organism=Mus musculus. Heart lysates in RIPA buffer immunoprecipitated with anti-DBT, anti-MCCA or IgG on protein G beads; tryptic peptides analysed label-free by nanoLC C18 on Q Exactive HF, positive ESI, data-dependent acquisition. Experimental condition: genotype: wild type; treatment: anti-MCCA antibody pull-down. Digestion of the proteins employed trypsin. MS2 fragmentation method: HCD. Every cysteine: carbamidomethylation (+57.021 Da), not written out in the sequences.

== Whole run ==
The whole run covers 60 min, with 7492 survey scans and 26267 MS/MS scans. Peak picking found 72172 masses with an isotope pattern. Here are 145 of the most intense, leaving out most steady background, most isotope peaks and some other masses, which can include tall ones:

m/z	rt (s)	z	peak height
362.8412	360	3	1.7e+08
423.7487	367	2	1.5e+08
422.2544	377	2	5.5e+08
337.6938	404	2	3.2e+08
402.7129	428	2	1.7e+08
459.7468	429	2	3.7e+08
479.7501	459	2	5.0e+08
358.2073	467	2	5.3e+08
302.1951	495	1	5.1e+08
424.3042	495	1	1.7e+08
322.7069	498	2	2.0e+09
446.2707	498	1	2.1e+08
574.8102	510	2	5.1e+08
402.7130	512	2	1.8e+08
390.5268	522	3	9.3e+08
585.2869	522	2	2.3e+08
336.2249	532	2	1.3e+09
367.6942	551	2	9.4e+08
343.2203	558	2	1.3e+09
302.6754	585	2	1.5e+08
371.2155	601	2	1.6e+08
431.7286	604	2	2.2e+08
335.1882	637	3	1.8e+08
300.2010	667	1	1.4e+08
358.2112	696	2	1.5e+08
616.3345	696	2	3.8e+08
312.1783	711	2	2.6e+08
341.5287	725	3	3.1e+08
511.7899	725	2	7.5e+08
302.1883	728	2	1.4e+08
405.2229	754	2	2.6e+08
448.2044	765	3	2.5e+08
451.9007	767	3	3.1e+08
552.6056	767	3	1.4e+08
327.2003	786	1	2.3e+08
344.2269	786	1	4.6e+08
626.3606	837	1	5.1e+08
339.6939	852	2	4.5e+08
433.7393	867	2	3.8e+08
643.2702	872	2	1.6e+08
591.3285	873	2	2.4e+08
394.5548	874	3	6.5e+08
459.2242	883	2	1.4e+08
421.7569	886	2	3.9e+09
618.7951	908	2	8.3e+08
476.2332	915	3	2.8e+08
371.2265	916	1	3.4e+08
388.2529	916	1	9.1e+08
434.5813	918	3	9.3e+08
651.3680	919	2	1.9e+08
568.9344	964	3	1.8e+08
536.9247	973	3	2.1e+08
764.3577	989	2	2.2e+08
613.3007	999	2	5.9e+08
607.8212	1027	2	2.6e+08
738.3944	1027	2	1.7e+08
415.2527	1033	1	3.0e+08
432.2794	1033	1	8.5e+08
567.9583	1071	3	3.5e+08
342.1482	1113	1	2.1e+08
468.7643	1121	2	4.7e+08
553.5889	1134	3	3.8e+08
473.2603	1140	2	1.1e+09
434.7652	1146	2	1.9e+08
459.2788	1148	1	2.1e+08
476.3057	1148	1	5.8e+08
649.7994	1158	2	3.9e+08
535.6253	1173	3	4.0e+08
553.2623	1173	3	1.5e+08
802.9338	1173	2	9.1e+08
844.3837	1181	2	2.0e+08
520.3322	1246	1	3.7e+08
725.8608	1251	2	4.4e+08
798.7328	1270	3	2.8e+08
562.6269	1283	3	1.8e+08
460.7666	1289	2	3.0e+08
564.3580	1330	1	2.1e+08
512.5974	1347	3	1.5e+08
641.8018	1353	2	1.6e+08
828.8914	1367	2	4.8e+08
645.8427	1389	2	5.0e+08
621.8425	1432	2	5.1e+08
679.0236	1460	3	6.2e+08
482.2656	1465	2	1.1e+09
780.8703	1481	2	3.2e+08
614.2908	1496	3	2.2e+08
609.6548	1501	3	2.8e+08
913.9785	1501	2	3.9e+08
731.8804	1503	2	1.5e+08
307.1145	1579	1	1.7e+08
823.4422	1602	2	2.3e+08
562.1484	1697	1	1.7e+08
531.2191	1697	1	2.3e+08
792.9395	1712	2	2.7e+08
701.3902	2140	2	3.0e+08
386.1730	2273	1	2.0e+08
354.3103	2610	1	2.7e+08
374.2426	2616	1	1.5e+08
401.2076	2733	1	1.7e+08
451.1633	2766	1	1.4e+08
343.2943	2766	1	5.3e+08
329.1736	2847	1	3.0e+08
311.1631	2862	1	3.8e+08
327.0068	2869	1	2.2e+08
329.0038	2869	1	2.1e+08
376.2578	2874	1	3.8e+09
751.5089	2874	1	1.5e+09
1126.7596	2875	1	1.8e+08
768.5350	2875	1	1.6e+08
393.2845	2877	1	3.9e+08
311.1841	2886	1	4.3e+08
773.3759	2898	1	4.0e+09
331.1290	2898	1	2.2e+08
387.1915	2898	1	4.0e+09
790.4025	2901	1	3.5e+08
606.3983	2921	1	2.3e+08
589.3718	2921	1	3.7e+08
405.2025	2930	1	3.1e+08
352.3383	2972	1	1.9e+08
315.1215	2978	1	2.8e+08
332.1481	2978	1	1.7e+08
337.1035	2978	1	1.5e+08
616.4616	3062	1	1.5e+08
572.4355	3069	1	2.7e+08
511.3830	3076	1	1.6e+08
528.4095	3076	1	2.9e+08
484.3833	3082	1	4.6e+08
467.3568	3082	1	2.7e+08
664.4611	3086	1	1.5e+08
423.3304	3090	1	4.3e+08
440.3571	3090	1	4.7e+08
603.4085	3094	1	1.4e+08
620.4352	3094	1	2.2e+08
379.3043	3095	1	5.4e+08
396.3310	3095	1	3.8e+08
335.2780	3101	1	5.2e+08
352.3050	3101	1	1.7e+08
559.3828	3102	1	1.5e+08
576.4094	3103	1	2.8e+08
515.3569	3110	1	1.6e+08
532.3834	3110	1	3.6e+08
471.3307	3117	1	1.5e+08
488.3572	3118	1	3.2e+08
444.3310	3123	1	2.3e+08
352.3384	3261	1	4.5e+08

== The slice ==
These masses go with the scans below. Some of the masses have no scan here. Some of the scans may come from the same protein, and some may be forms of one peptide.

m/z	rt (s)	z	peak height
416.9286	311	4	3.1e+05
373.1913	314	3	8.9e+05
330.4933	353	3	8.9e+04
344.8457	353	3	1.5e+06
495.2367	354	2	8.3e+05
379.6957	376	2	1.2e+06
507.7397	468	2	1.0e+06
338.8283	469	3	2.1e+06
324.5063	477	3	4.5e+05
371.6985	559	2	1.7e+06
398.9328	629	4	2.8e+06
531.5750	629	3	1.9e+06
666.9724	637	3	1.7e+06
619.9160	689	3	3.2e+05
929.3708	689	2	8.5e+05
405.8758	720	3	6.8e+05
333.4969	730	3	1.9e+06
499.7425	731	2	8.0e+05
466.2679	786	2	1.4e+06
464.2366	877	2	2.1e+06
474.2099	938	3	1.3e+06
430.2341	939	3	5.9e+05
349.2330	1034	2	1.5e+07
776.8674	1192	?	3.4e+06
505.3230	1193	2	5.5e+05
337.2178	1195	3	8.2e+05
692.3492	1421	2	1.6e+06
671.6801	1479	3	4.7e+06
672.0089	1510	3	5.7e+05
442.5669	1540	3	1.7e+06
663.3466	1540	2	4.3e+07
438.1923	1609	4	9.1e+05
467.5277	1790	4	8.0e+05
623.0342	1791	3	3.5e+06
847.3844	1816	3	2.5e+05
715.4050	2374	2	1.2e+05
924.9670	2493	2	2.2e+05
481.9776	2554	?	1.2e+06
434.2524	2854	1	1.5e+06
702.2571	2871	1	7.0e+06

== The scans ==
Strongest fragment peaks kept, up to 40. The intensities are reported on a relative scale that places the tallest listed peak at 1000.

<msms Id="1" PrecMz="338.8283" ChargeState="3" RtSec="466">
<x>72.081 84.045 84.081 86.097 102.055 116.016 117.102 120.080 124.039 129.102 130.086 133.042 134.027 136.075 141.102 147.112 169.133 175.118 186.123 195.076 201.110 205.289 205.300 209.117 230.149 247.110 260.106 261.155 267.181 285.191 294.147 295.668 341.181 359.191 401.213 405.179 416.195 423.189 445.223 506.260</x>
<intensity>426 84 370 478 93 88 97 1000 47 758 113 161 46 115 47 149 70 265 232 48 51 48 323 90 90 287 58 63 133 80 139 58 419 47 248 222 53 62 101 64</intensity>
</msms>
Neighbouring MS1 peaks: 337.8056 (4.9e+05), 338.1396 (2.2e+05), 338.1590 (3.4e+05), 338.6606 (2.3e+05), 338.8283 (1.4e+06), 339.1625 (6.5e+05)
Best candidate: GKVCFEM[Oxidation]K - very high
Protein: Heterogeneous nuclear ribonucleoprotein U (Hnrnpu, Q8VEK3)
Interpreted peaks:
mz,ion
147.112,y1
294.147,y2
423.189,y3
186.123,b2
285.191,b3
445.223,b4
129.102,y1-H2O
130.086,y1-NH3
230.149,y2-CH4SO
359.191,y3-CH4SO
405.179,y3-H2O
506.260,y4-CH4SO
267.181,b3-H2O
72.081,Imm-V
84.045,Imm-E-H2O
84.081,Imm-K-NH3
102.055,Imm-E
120.080,Imm-F
133.042,Imm-C(cam)

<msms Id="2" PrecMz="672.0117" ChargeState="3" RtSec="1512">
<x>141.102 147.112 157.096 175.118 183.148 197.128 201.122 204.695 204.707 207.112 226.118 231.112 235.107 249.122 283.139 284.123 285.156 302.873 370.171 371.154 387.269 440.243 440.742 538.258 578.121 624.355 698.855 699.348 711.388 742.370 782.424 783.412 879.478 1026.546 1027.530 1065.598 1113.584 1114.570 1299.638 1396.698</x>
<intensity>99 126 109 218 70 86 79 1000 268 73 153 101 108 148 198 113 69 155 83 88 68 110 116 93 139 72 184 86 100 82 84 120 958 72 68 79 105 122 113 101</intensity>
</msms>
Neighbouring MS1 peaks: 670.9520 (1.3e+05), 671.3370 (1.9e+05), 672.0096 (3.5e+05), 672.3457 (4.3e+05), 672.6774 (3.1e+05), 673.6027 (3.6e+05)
Best candidate: VGLNFSPGQ[Deamidated]SFPASQAHLR - high
Protein: Alpha-2-macroglobulin (A2M, Q7SIH1, Bos taurus), a common contaminant
Interpreted peaks:
mz,ion
175.118,y1
624.355,y5
711.388,y6
782.424,y7
879.478,y8
440.243,y8^2+
1026.546,y9
1113.584,y10
1299.638,y12
1396.698,y13
698.855,y13^2+
742.370,y14^2+
157.096,b2
284.123,PGQ[Deamidated] internal
285.156,GLN internal
371.154,SPGQ[Deamidated] internal
440.742,y8^2+ 13C

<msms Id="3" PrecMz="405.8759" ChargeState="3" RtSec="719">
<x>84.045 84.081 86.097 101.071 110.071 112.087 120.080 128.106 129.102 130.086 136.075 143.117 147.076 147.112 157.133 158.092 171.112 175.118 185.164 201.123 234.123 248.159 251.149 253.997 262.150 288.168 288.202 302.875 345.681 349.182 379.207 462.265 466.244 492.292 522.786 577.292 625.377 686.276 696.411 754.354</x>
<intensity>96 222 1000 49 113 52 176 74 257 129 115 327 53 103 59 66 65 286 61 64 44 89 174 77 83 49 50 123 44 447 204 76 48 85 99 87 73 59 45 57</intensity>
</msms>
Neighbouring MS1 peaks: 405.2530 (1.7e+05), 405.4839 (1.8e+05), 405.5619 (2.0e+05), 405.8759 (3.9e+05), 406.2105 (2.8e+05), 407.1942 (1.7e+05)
Best candidate: LHQLM[Oxidation]DLSSR - very high
Protein: Heat shock 70 kDa protein 12B (Hspa12b, Q9CZJ2)
Interpreted peaks:
mz,ion
175.118,y1
262.150,y2
349.182,y3
462.265,y4
577.292,y5
251.149,b2
379.207,b3
492.292,b4
754.354,b6
158.092,y1-NH3
201.123,LS internal
84.045,Imm-Q-NH3
86.097,Imm-L/I
101.071,Imm-Q
110.071,Imm-H
112.087,Imm-R-NH3

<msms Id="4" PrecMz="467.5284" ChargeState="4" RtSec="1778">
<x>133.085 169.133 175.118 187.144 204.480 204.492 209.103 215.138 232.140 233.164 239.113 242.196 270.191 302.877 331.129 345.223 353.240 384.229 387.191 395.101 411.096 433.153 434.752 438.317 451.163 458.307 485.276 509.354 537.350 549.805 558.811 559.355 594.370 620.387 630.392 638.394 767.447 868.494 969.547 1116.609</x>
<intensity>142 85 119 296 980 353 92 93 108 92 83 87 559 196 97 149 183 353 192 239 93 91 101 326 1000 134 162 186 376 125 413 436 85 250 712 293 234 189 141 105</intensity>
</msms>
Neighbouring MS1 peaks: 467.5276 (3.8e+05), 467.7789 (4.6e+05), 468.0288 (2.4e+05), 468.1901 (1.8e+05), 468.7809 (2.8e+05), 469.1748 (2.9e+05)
Best candidate: RLPVATIFTTHATLLGR - very high
Protein: Glycogen [starch] synthase, muscle (Gys1, Q9Z1E4)
Interpreted peaks:
mz,ion
175.118,y1
232.140,y2
345.223,y3
458.307,y4
559.355,y5
630.392,y6
767.447,y7
384.229,y7^2+
868.494,y8
434.752,y8^2+
969.547,y9
485.276,y9^2+
1116.609,y10
558.811,y10^2+
270.191,b2
537.350,b5
638.394,b6
549.805,y10-H2O^2+
620.387,b6-H2O
242.196,a2
509.354,a5
187.144,TI-CO internal
209.103,HA internal
215.138,TI internal
239.113,TH internal

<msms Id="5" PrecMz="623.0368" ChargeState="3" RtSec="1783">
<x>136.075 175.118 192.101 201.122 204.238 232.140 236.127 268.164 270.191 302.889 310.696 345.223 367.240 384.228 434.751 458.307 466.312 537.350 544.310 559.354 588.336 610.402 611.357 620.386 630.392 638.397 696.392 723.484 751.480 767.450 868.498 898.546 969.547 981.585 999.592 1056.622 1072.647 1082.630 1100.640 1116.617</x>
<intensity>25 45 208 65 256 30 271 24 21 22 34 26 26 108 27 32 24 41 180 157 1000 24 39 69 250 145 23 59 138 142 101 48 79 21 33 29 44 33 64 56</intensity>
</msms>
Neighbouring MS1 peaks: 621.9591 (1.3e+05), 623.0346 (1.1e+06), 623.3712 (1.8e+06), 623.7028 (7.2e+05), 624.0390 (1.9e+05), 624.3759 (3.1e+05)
Same neutral mass as scan 4, at another charge and at about the same time. Recurring here: scan 4's y5, y6, y7, y7^2+, y8, y8^2+, y9 and y10.
Best candidate: RLPVATIFTTHATLLGR - very high
Protein: Glycogen [starch] synthase, muscle (Gys1, Q9Z1E4)
Interpreted peaks:
mz,ion
175.118,y1
232.140,y2
345.223,y3
458.307,y4
559.354,y5
630.392,y6
767.450,y7
384.228,y7^2+
868.498,y8
434.751,y8^2+
969.547,y9
1116.617,y10
270.191,b2
466.312,b4
537.350,b5
638.397,b6
751.480,b7
898.546,b8
999.592,b9
1100.640,b10
620.386,b6-H2O
310.696,b6-H2O^2+
981.585,b9-H2O
1082.630,b10-H2O
696.392,b13-H2O^2+
610.402,a6
723.484,a7
1072.647,a10
268.164,PVA internal

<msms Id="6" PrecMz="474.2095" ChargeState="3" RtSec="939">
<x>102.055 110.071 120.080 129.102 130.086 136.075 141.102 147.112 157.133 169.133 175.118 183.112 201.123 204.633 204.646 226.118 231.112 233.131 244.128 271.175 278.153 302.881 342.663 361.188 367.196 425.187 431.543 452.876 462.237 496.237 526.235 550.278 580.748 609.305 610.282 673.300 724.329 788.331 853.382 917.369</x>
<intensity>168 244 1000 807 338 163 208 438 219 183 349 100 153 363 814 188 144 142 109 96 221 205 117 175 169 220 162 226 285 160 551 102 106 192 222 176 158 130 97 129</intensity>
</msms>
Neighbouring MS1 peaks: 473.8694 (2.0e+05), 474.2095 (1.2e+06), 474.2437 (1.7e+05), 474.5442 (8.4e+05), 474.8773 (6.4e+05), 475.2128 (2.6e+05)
Best candidate: M[Oxidation]LDKEDFTM[Oxidation]MK - high; M[Oxidation]LDKEDFTMM[Oxidation]K - very low
The peaks do not settle the modification site.
Protein: Glycogen [starch] synthase, muscle (Gys1, Q9Z1E4)
Interpreted peaks (first sequence):
mz,ion
147.112,y1
278.153,y2
425.187,y3
526.235,y4
673.300,y5
788.331,y6
917.369,y7
580.748,y9^2+
129.102,y1-H2O
130.086,y1-NH3
361.188,y3-CH4SO
462.237,y4-CH4SO
609.305,y5-CH4SO
724.329,y6-CH4SO
233.131,a2
452.876,precursor-CH4SO^3+
102.055,Imm-E
120.080,Imm-F

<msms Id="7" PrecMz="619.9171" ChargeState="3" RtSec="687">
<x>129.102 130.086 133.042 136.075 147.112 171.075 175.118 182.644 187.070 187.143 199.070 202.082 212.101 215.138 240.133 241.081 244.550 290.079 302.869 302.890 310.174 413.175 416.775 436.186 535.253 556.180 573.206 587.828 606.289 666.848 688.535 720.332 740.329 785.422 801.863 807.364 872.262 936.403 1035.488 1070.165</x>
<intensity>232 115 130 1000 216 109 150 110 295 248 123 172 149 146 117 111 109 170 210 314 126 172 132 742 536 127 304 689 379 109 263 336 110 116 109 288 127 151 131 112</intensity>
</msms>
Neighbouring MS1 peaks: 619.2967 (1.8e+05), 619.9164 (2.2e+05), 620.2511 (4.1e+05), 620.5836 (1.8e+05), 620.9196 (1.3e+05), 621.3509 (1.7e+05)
Best candidate: NPSNCYGEESNAVCEK - very high
Protein: Alpha-2-macroglobulin (A2M, Q7SIH1, Bos taurus), a common contaminant
Interpreted peaks:
mz,ion
147.112,y1
436.186,y3
535.253,y4
606.289,y5
720.332,y6
807.364,y7
936.403,y8
212.101,b2
413.175,b4
573.206,b5
129.102,y1-H2O
130.086,y1-NH3
556.180,b5-NH3
187.070,GE internal
202.082,SN internal
290.079,CE internal
133.042,Imm-C(cam)
136.075,Imm-Y

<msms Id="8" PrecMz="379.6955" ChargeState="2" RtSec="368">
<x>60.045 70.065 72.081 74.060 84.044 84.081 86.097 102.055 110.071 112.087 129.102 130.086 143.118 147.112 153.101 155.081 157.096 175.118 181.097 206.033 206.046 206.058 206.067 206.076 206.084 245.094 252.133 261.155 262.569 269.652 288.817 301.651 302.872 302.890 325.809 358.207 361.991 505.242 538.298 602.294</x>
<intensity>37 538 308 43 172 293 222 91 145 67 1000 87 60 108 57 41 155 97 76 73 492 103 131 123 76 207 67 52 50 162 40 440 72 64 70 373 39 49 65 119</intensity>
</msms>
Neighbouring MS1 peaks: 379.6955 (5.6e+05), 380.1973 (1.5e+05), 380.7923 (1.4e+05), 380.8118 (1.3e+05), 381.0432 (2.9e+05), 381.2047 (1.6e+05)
Best candidate: GVPM[Oxidation]PNK - very high
Protein: Alpha-2-macroglobulin (A2M, Q7SIH1, Bos taurus), a common contaminant
Interpreted peaks:
mz,ion
147.112,y1
261.155,y2
358.207,y3
505.242,y4
602.294,y5
301.651,y5^2+
157.096,b2
130.086,y1-NH3
538.298,y5-CH4SO
269.652,y5-CH4SO^2+
129.102,a2
245.094,PM[Oxidation] internal
70.065,Imm-P
72.081,Imm-V
84.081,Imm-K-NH3

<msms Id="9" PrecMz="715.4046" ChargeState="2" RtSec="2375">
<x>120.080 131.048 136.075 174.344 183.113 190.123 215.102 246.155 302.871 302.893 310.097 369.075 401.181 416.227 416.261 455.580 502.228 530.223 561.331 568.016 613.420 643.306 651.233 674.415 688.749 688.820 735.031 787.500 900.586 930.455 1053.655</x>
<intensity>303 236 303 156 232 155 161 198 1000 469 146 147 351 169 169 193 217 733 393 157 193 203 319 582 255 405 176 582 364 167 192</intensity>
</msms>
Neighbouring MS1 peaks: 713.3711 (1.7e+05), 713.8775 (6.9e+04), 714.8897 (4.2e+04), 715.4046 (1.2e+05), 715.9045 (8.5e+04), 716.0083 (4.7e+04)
Best candidate: no confident match

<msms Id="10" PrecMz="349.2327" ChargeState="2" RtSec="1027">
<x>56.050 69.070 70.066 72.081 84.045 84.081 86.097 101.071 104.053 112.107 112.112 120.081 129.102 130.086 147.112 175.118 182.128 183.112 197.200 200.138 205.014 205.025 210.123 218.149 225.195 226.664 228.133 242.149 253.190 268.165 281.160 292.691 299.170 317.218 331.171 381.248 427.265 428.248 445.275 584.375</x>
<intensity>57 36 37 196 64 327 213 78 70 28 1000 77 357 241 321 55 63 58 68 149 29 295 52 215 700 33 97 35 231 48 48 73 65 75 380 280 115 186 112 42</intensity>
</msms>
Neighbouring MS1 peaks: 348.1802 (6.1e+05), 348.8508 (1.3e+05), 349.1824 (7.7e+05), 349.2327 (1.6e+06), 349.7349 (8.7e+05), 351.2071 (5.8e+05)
Best candidate: unidentified

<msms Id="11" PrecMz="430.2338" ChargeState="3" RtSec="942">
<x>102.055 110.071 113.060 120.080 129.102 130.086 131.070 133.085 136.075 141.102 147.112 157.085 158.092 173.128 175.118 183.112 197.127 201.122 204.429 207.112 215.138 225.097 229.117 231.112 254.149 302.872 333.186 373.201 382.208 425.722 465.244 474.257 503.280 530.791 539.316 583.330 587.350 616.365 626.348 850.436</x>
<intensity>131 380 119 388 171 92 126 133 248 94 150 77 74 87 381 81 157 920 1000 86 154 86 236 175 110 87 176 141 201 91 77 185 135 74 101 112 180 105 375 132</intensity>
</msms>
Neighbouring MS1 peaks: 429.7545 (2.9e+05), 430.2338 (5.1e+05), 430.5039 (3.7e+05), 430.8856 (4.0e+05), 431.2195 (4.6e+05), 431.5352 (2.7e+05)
Best candidate: EVIPFQLEASR - very high
Protein: Rabenosyn-5 (Rbsn, Q80Y56)
Interpreted peaks:
mz,ion
175.118,y1
333.186,y3
850.436,y7
425.722,y7^2+
530.791,y9^2+
229.117,b2
158.092,y1-NH3
465.244,y8-H2O^2+
102.055,a1
201.122,a2
120.080,Imm-F

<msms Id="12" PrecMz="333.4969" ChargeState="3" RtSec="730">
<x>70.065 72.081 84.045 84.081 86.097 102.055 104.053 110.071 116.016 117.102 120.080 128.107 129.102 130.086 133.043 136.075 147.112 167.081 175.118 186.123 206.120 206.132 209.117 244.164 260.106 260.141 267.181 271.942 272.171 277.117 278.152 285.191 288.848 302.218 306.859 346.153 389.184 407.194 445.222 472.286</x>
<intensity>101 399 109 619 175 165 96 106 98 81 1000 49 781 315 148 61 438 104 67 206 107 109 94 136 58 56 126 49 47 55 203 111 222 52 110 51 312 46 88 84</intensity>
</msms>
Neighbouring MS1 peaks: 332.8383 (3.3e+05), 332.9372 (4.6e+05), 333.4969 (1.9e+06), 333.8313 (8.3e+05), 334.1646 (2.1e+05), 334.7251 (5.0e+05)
Relative to scan 1, this peptide measures about 15.99 Da lighter. Shared peaks include that scan's b2, b3, b4 and y1. Shifted by that mass: scan 1's y2 to 278.152, y3 to 407.194.
Best candidate: GKVCFEMK - very high
Protein: Heterogeneous nuclear ribonucleoprotein U (Hnrnpu, Q8VEK3)
Interpreted peaks:
mz,ion
147.112,y1
278.152,y2
407.194,y3
186.123,b2
285.191,b3
445.222,b4
129.102,y1-H2O
130.086,y1-NH3
260.141,y2-H2O
389.184,y3-H2O
267.181,b3-H2O
260.106,VC internal
277.117,FE internal
72.081,Imm-V
84.045,Imm-E-H2O
84.081,Imm-K-NH3
102.055,Imm-E
104.053,Imm-M
120.080,Imm-F
133.043,Imm-C(cam)

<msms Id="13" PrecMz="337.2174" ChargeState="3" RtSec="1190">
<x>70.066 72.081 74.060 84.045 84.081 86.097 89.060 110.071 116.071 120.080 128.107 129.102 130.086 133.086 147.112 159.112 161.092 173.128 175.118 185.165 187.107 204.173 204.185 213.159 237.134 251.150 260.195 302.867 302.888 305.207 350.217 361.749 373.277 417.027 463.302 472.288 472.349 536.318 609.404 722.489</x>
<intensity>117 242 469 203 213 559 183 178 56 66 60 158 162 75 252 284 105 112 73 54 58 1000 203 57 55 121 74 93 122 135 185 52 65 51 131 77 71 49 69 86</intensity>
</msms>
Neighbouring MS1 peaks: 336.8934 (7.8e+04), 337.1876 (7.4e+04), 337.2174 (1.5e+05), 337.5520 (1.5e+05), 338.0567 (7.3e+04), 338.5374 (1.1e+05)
Best candidate: TSVLHVLIK - very high
Protein: Pyruvate dehydrogenase phosphatase regulatory subunit, mitochondrial (Pdpr, Q7TSQ8)
Interpreted peaks:
mz,ion
147.112,y1
74.060,y1^2+
260.195,y2
373.277,y3
472.349,y4
609.404,y5
305.207,y5^2+
722.489,y6
361.749,y6^2+
129.102,y1-H2O
130.086,y1-NH3
161.092,a2
350.217,VLH internal
463.302,LHVL internal
72.081,Imm-V
84.081,Imm-K-NH3
86.097,Imm-L/I
110.071,Imm-H

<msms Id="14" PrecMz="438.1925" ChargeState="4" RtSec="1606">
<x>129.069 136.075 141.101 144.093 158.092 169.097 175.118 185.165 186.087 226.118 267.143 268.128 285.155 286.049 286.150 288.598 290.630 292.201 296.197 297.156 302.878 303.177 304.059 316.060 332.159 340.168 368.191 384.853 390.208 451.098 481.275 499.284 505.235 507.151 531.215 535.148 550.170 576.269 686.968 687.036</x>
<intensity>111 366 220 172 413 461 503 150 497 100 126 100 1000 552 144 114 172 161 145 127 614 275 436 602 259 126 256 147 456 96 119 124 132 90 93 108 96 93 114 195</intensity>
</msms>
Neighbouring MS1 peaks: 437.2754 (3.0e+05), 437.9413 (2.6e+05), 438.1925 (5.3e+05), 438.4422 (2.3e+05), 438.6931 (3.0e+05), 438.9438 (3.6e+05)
Best candidate: no reliable match

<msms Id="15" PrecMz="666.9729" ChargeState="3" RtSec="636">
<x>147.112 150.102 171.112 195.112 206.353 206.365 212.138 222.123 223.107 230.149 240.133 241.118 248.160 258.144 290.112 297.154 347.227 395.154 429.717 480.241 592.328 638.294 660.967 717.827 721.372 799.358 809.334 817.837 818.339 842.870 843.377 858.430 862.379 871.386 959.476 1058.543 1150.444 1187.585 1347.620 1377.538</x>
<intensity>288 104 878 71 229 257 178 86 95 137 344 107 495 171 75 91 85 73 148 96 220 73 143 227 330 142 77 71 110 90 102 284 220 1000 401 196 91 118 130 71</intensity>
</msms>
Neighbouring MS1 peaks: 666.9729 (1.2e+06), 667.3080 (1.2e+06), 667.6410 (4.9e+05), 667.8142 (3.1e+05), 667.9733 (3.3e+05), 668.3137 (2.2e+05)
Best candidate: GSLGGDEKQDWDPSASLSK with a sodium ion in place of a proton (+21.982 Da) (unlocalised) - low
Protein: Polycomb group protein ASXL1 (Asxl1, P59598), if the peptide is right
Interpreted peaks:
mz,ion
147.112,y1
347.227,y3
592.328,y6
842.870,y15^2+
871.386,y16^2+
258.144,b3
862.379,y16-H2O^2+
240.133,b3-H2O
297.154,b4-H2O
817.837,b16-H2O^2+
230.149,a3
660.967,precursor-H2O^3+
395.154,D[Cation:Na]EK internal
818.339,b16-H2O^2+ 13C
843.377,y15^2+ 13C

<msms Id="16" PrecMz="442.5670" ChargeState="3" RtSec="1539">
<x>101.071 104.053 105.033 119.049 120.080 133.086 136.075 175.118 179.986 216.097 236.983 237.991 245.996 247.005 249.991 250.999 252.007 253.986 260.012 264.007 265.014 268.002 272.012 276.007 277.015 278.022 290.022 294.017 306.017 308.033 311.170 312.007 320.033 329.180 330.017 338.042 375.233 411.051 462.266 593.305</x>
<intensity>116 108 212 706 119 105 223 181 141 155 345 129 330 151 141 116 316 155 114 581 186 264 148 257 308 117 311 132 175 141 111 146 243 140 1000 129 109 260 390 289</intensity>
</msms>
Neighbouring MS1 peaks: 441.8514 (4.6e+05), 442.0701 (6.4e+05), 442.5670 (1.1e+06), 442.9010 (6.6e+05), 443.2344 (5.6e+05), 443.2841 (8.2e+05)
Best candidate: NTLYLQMSSLR - very high
Protein: Ig heavy chain V region 5-76 (P18529)
Interpreted peaks:
mz,ion
175.118,y1
375.233,y3
462.266,y4
593.305,y5
216.097,b2
329.180,b3
311.170,b3-H2O
101.071,Imm-Q
104.053,Imm-M
136.075,Imm-Y

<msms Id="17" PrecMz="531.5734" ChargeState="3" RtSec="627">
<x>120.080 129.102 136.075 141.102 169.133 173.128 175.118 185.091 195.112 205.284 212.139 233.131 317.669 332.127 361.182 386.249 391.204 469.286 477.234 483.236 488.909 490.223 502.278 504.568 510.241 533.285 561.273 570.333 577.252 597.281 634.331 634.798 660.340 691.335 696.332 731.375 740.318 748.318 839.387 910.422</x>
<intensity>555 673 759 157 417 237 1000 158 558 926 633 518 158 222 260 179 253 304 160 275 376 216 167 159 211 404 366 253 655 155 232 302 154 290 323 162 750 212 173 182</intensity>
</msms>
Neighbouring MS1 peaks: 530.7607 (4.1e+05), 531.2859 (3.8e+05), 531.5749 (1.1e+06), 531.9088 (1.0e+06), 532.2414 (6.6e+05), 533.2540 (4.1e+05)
Best candidate: M[Oxidation]LDKEDFTM[Dioxidation]MKR - very low; M[Oxidation]LDKEDFTMM[Dioxidation]KR - very low
The peaks do not settle the modification site.
Protein: Glycogen [starch] synthase, muscle (Gys1, Q9Z1E4), if the peptide is right
Interpreted peaks (first sequence):
mz,ion
175.118,y1
597.281,y4
748.318,b6
233.131,a2
510.241,precursor-CH4SO^3+
120.080,Imm-F

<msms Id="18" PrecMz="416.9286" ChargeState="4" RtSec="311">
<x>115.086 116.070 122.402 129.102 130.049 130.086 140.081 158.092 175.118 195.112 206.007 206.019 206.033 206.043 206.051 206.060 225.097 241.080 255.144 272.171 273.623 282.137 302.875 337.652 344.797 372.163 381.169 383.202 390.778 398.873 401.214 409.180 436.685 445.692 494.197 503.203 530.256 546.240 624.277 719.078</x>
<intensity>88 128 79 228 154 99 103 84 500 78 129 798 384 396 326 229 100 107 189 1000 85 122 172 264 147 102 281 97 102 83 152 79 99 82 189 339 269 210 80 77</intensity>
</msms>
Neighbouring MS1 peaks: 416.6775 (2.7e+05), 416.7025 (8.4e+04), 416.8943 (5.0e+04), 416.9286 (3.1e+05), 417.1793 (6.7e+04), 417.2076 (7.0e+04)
Best candidate: HSSPHQSEDEEEPR at M+1 - very high
Protein: Glycogen [starch] synthase, muscle (Gys1, Q9Z1E4)
Interpreted peaks:
mz,ion
175.118,y1
272.171,y2
401.214,y3
530.256,y4
225.097,b2
409.180,b4
546.240,b5
273.623,b5^2+
337.652,b6^2+
381.169,b7^2+
445.692,b8^2+
503.203,b9^2+
158.092,y1-NH3
255.144,y2-NH3
383.202,y3-H2O
372.163,b7-H2O^2+
436.685,b8-H2O^2+
494.197,b9-H2O^2+

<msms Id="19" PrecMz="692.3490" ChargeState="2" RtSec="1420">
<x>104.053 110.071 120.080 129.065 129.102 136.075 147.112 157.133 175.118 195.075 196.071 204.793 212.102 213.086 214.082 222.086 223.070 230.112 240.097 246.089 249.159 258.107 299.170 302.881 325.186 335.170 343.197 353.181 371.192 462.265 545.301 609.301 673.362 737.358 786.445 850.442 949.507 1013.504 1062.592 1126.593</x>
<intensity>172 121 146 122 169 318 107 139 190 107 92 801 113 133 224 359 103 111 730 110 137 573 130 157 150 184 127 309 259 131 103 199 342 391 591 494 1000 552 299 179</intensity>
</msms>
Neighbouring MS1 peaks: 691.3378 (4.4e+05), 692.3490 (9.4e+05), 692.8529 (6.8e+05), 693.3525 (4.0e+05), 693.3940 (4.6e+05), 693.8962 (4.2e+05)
Best candidate: [Acetyl]-NTLYLQM[Oxidation]SSLR - moderate
Protein: Ig heavy chain V region 5-76 (P18529), if the peptide is right
Interpreted peaks:
mz,ion
175.118,y1
462.265,y4
609.301,y5
737.358,y6
850.442,y7
1013.504,y8
1126.593,y9
258.107,b2
371.192,b3
545.301,y5-CH4SO
673.362,y6-CH4SO
786.445,y7-CH4SO
949.507,y8-CH4SO
1062.592,y9-CH4SO
240.097,b2-H2O
353.181,b3-H2O
129.065,a1
230.112,a2
343.197,a3
104.053,Imm-M
136.075,Imm-Y

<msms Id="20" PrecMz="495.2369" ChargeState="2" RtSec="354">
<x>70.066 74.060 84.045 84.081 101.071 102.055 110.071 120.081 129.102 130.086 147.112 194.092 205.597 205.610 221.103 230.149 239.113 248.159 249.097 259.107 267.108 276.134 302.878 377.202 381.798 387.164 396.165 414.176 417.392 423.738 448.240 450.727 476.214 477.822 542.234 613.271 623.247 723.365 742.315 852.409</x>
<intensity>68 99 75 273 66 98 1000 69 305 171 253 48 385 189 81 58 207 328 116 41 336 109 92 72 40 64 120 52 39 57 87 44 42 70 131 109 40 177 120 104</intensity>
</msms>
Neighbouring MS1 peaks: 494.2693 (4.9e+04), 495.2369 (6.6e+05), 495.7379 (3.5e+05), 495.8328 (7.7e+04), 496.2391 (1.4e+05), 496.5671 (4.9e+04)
Best candidate: HEFQAETK - very high
Protein: Heat shock protein 75 kDa, mitochondrial (Trap1, Q9CQN1)
Interpreted peaks:
mz,ion
147.112,y1
248.159,y2
377.202,y3
448.240,y4
723.365,y6
852.409,y7
267.108,b2
414.176,b3
542.234,b4
613.271,b5
742.315,b6
129.102,y1-H2O
130.086,y1-NH3
230.149,y2-H2O
249.097,b2-H2O
396.165,b3-H2O
239.113,a2
276.134,FQ internal
476.214,EFQA internal
74.060,Imm-T
84.045,Imm-E-H2O
84.081,Imm-K-NH3
101.071,Imm-Q
102.055,Imm-E
110.071,Imm-H
120.081,Imm-F

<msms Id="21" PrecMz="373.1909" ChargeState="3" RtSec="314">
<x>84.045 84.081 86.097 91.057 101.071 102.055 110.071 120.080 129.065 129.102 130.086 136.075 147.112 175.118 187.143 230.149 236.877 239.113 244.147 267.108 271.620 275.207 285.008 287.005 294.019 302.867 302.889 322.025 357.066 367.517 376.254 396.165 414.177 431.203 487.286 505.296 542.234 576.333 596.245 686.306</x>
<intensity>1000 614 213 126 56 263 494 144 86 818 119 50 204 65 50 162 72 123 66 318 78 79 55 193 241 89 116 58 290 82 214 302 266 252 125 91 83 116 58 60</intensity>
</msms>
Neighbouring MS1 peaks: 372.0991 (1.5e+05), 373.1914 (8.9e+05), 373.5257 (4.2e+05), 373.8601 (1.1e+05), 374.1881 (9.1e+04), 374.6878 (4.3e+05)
Compared with scan 20, the neutral mass is about 128.09 Da heavier. Shared peaks include scan 20's b2, b3, b4 and y1. Moved by the same mass: scan 20's y2 to 376.254 (y3 here), y3 to 505.296 (y4 here), y4 to 576.333 (y5 here).
Best candidate: HEFQAETKK - very high
Protein: Heat shock protein 75 kDa, mitochondrial (Trap1, Q9CQN1)
Interpreted peaks:
mz,ion
147.112,y1
275.207,y2
376.254,y3
505.296,y4
576.333,y5
267.108,b2
414.177,b3
542.234,b4
271.620,b4^2+
129.102,y1-H2O
130.086,y1-NH3
487.286,y4-H2O
244.147,y4-H2O^2+
396.165,b3-H2O
596.245,b5-NH3
239.113,a2
367.517,precursor-NH3^3+
84.045,Imm-E-H2O
84.081,Imm-K-NH3
101.071,Imm-Q
102.055,Imm-E
110.071,Imm-H
120.080,Imm-F

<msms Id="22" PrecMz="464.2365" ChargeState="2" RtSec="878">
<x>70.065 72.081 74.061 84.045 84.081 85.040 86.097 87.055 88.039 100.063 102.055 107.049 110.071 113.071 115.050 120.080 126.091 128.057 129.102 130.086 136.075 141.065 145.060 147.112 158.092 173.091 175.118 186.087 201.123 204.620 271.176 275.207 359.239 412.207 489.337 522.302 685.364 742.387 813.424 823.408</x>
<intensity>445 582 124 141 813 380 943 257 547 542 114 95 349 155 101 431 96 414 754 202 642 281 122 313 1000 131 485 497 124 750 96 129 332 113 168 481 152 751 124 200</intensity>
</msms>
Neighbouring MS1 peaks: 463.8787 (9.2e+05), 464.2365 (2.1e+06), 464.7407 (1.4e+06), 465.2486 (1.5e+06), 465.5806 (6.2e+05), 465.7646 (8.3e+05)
Best candidate: NAGYYALR - very high
Protein: Pyruvate dehydrogenase phosphatase regulatory subunit, mitochondrial (Pdpr, Q7TSQ8)
Interpreted peaks:
mz,ion
175.118,y1
359.239,y3
522.302,y4
685.364,y5
742.387,y6
813.424,y7
186.087,b2
271.176,y2-NH3
87.055,a1
158.092,a2
86.097,Imm-L/I
136.075,Imm-Y

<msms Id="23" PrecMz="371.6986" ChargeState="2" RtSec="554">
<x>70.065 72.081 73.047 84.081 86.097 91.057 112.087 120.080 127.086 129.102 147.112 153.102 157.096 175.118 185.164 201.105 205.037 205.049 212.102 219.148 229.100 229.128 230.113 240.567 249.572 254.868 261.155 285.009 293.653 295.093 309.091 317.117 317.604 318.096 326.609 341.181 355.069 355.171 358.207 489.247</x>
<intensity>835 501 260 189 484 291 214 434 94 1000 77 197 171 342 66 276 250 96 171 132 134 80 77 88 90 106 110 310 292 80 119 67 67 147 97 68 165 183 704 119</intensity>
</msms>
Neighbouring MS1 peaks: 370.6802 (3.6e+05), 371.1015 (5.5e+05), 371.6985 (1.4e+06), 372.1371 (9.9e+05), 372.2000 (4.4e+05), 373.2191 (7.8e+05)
Compared with scan 8, this peptide measures about 15.99 Da lighter. The peaks in common include scan 8's b2, y1, y2 and y3. Shifted by that mass, divided by the ion's charge: scan 8's y4 to 489.247, y5^2+ to 293.653.
Best candidate: GVPMPNK - very high
Protein: Alpha-2-macroglobulin (A2M, Q7SIH1, Bos taurus), a common contaminant
Interpreted peaks:
mz,ion
147.112,y1
261.155,y2
358.207,y3
489.247,y4
293.653,y5^2+
157.096,b2
341.181,y3-NH3
129.102,a2
201.105,PM-CO internal
212.102,PN internal
229.100,PM internal
70.065,Imm-P
72.081,Imm-V
84.081,Imm-K-NH3

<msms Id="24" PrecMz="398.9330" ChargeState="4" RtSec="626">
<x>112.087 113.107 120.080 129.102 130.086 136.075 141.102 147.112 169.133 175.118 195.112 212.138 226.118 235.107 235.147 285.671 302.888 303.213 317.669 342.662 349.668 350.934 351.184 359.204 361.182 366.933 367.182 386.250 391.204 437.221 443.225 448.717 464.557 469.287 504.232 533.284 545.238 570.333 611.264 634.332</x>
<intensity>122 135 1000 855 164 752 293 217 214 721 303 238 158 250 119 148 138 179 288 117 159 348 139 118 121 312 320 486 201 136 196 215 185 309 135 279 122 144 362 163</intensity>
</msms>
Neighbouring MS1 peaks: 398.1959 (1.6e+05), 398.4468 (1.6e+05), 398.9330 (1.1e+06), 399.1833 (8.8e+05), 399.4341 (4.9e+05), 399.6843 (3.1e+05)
Best candidate: M[Oxidation]LDKEDFTM[Dioxidation]MKR - very low; M[Oxidation]LDKEDFTMM[Dioxidation]KR - very low
The peaks do not settle the modification site.
Protein: Glycogen [starch] synthase, muscle (Gys1, Q9Z1E4), if the peptide is right
Interpreted peaks (first sequence):
mz,ion
175.118,y1
303.213,y2
349.668,y5^2+
545.238,y8^2+
112.087,Imm-R-NH3
120.080,Imm-F

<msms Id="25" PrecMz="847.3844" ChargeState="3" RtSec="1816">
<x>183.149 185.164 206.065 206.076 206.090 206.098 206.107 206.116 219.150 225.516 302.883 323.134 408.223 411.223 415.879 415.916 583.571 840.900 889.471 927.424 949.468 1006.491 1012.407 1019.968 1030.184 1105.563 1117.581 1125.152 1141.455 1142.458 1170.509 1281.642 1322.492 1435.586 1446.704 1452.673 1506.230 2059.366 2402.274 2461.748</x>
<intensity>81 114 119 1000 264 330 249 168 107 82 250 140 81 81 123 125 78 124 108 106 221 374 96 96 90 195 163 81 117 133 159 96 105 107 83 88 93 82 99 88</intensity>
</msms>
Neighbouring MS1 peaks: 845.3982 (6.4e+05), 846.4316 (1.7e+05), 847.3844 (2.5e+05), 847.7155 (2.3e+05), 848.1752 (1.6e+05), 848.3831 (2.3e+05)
Best candidate: VTGDEWGDNYYLVGPYTEQGVR with a sodium ion in place of a proton (+21.982 Da) (unlocalised) - low
Protein: Glycogen [starch] synthase, muscle (Gys1, Q9Z1E4), if the peptide is right
Interpreted peaks:
mz,ion
949.468,y8
1006.491,y9
1105.563,y10
1019.968,y17^2+
1170.509,y20^2+
1322.492,b11
1435.586,b12

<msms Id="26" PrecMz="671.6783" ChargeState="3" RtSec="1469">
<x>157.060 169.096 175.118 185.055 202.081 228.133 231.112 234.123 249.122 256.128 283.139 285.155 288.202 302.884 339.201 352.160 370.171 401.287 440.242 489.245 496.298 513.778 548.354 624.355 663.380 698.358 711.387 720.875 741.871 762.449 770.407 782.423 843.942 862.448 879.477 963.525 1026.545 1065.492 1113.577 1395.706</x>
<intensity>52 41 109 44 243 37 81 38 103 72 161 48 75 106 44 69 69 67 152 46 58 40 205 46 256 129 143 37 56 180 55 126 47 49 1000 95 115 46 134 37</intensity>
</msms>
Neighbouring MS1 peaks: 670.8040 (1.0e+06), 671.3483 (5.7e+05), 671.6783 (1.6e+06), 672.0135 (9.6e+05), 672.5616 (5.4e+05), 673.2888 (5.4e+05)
Compared with scan 2, the neutral mass is about 1.00 Da lighter. Recurring here: scan 2's y1, y5, y6, y7, y8, y8^2+, y9 and y10. Shifted by that mass, divided by the ion's charge: that scan's y13 to 1395.706, y13^2+ to 698.358, y14^2+ to 741.871.
Best candidate: VGLNFSPGQSFPASQAHLR - very high
Protein: Alpha-2-macroglobulin (A2M, Q7SIH1, Bos taurus), a common contaminant
Interpreted peaks:
mz,ion
175.118,y1
288.202,y2
496.298,y4
624.355,y5
711.387,y6
782.423,y7
879.477,y8
440.242,y8^2+
1026.545,y9
513.778,y9^2+
1113.577,y10
1395.706,y13
698.358,y13^2+
741.871,y14^2+
862.448,y8-NH3
169.096,PA internal
228.133,LN internal
256.128,PAS internal
283.139,PGQ internal
285.155,GLN internal
370.171,SPGQ internal

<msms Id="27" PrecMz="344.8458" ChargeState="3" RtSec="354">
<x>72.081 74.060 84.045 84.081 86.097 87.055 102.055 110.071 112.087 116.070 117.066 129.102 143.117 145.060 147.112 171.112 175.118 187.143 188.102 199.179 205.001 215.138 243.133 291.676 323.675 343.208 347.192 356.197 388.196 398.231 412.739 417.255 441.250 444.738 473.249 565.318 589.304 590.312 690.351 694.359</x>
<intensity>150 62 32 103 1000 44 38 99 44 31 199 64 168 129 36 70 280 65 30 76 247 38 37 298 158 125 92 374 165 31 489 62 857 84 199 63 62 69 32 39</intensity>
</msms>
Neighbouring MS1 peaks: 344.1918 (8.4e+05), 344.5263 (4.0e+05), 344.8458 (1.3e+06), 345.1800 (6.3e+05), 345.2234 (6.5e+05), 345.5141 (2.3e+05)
Best candidate: SGLEM[Oxidation]RPAR - very high
Protein: Sorbin and SH3 domain-containing protein 1 (Sorbs1, Q62417)
Interpreted peaks:
mz,ion
175.118,y1
343.208,y3
323.675,y5^2+
388.196,y6^2+
444.738,y7^2+
473.249,y8^2+
145.060,b2
291.676,y5-CH4SO^2+
356.197,y6-CH4SO^2+
412.739,y7-CH4SO^2+
441.250,y8-CH4SO^2+
117.066,a2
84.045,Imm-E-H2O
86.097,Imm-L/I
102.055,Imm-E
112.087,Imm-R-NH3

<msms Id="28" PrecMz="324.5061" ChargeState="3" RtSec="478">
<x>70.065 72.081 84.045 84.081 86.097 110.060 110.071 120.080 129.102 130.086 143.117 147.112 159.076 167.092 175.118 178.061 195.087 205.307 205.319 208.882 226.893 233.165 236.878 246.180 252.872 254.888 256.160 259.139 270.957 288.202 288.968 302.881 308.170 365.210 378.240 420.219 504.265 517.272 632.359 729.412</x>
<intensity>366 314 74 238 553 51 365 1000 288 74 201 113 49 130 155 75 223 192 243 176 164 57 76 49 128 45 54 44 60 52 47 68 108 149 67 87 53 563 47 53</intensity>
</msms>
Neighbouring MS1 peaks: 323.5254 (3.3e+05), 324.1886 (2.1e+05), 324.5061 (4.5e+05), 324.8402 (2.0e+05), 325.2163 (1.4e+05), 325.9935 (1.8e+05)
Best candidate: FLGHPSGTR - high
Protein: KN motif and ankyrin repeat domain-containing protein 2 (Kank2, Q8BX02)
Interpreted peaks:
mz,ion
175.118,y1
420.219,y4
517.272,y5
259.139,y5^2+
233.165,a2
159.076,GT internal
167.092,GH-CO internal
195.087,GH internal
308.170,LGH internal
70.065,Imm-P
86.097,Imm-L/I
110.071,Imm-H
120.080,Imm-F

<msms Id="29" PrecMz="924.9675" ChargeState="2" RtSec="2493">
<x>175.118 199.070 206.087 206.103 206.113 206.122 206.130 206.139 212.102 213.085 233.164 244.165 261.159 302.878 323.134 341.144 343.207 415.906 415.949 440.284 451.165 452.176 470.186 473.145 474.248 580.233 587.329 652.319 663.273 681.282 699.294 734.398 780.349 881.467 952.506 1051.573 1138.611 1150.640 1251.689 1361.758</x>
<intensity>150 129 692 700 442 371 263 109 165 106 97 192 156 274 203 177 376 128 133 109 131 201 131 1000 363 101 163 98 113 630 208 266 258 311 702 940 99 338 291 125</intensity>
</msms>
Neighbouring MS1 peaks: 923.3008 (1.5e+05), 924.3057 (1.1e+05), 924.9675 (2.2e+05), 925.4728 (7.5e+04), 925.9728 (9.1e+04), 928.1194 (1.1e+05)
Best candidate: VN[Ammonia-loss]GSEQTVVAFFIMPAR - moderate
Protein: Glycogen [starch] synthase, muscle (Gys1, Q9Z1E4), if the peptide is right
Interpreted peaks:
mz,ion
175.118,y1
343.207,y3
474.248,y4
587.329,y5
734.398,y6
881.467,y7
952.506,y8
1051.573,y9
1150.640,y10
1251.689,y11
341.144,b4
470.186,b5
699.294,b7
323.134,b4-H2O
452.176,b5-H2O
580.233,b6-H2O
681.282,b7-H2O
780.349,b8-H2O
233.164,FI-CO internal
261.159,FI internal

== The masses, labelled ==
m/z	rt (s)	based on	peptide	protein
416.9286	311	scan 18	HSSPHQSEDEEEPR at M+1	Gys1
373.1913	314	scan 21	HEFQAETKK	Trap1
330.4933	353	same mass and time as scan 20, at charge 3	HEFQAETK	Trap1
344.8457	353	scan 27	SGLEM[Oxidation]RPAR	Sorbs1
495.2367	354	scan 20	HEFQAETK	Trap1
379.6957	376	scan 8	GVPM[Oxidation]PNK	A2M of Bos taurus, a contaminant
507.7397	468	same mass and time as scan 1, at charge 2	GKVCFEM[Oxidation]K	Hnrnpu
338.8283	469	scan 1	GKVCFEM[Oxidation]K	Hnrnpu
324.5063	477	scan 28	FLGHPSGTR	Kank2
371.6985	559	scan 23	GVPMPNK	A2M of Bos taurus, a contaminant
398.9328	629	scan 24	M[Oxidation]LDKEDFTM[Dioxidation]MKR (only a guess)	Gys1, if the peptide is right
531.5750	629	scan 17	M[Oxidation]LDKEDFTM[Dioxidation]MKR (only a guess)	Gys1, if the peptide is right
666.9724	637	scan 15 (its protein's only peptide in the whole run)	GSLGGDEKQDWDPSASLSK, carrying a sodium ion in place of a proton (+21.982 Da) at an undetermined site (only a guess)	Asxl1, if the peptide is right (rests on one peptide)
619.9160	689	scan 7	NPSNCYGEESNAVCEK	A2M of Bos taurus, a contaminant
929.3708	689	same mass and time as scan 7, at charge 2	NPSNCYGEESNAVCEK	A2M of Bos taurus, a contaminant
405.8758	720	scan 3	LHQLM[Oxidation]DLSSR	Hspa12b
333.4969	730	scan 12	GKVCFEMK	Hnrnpu
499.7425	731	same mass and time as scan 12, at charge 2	GKVCFEMK	Hnrnpu
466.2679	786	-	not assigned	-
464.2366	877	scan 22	NAGYYALR	Pdpr
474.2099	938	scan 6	M[Oxidation]LDKEDFTM[Oxidation]MK (site uncertain)	Gys1
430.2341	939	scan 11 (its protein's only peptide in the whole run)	EVIPFQLEASR	Rbsn (rests on one peptide)
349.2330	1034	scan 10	not assigned	-
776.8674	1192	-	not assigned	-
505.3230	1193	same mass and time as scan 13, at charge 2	TSVLHVLIK	Pdpr
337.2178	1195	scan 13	TSVLHVLIK	Pdpr
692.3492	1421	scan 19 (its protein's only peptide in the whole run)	[Acetyl]-NTLYLQM[Oxidation]SSLR (uncertain)	Ig heavy chain V region 5-76 (P18529), if the peptide is right (rests on one peptide)
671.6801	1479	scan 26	VGLNFSPGQSFPASQAHLR	A2M of Bos taurus, a contaminant
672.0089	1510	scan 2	VGLNFSPGQ[Deamidated]SFPASQAHLR	A2M of Bos taurus, a contaminant
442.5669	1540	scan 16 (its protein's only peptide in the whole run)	NTLYLQMSSLR	Ig heavy chain V region 5-76 (P18529) (rests on one peptide)
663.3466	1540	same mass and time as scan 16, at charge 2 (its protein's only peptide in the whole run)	NTLYLQMSSLR	Ig heavy chain V region 5-76 (P18529) (rests on one peptide)
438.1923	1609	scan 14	not assigned	-
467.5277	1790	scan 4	RLPVATIFTTHATLLGR	Gys1
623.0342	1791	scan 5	RLPVATIFTTHATLLGR	Gys1
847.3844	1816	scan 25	VTGDEWGDNYYLVGPYTEQGVR and a sodium ion in place of a proton (+21.982 Da), position not fixed by the fragments (only a guess)	Gys1, if the peptide is right
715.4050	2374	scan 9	not assigned	-
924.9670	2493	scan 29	VN[Ammonia-loss]GSEQTVVAFFIMPAR (uncertain)	Gys1, if the peptide is right
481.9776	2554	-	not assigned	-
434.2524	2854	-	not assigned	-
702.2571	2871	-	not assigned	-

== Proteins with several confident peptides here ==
- Scans 2, 7, 8, 23 and 26: 3 peptides of Alpha-2-macroglobulin (A2M, Q7SIH1, Bos taurus), a common contaminant. These scans cover residues 274-289, 376-382 and 568-586 of its 1510 residues.
- Scans 4, 5, 6 and 18: 3 peptides of Glycogen [starch] synthase, muscle (Gys1, Q9Z1E4). These scans cover residues 195-211, 419-429 and 651-664 of its 738 residues. Scans 17, 24, 25 and 29 may belong here too.
- Scans 13 and 22: 2 peptides of Pyruvate dehydrogenase phosphatase regulatory subunit, mitochondrial (Pdpr, Q7TSQ8). These scans cover residues 209-217 and 703-710 of its 878 residues.
- Scans 20 and 21: 2 peptides of Heat shock protein 75 kDa, mitochondrial (Trap1, Q9CQN1). These scans cover residues 90-98 of its 706 residues.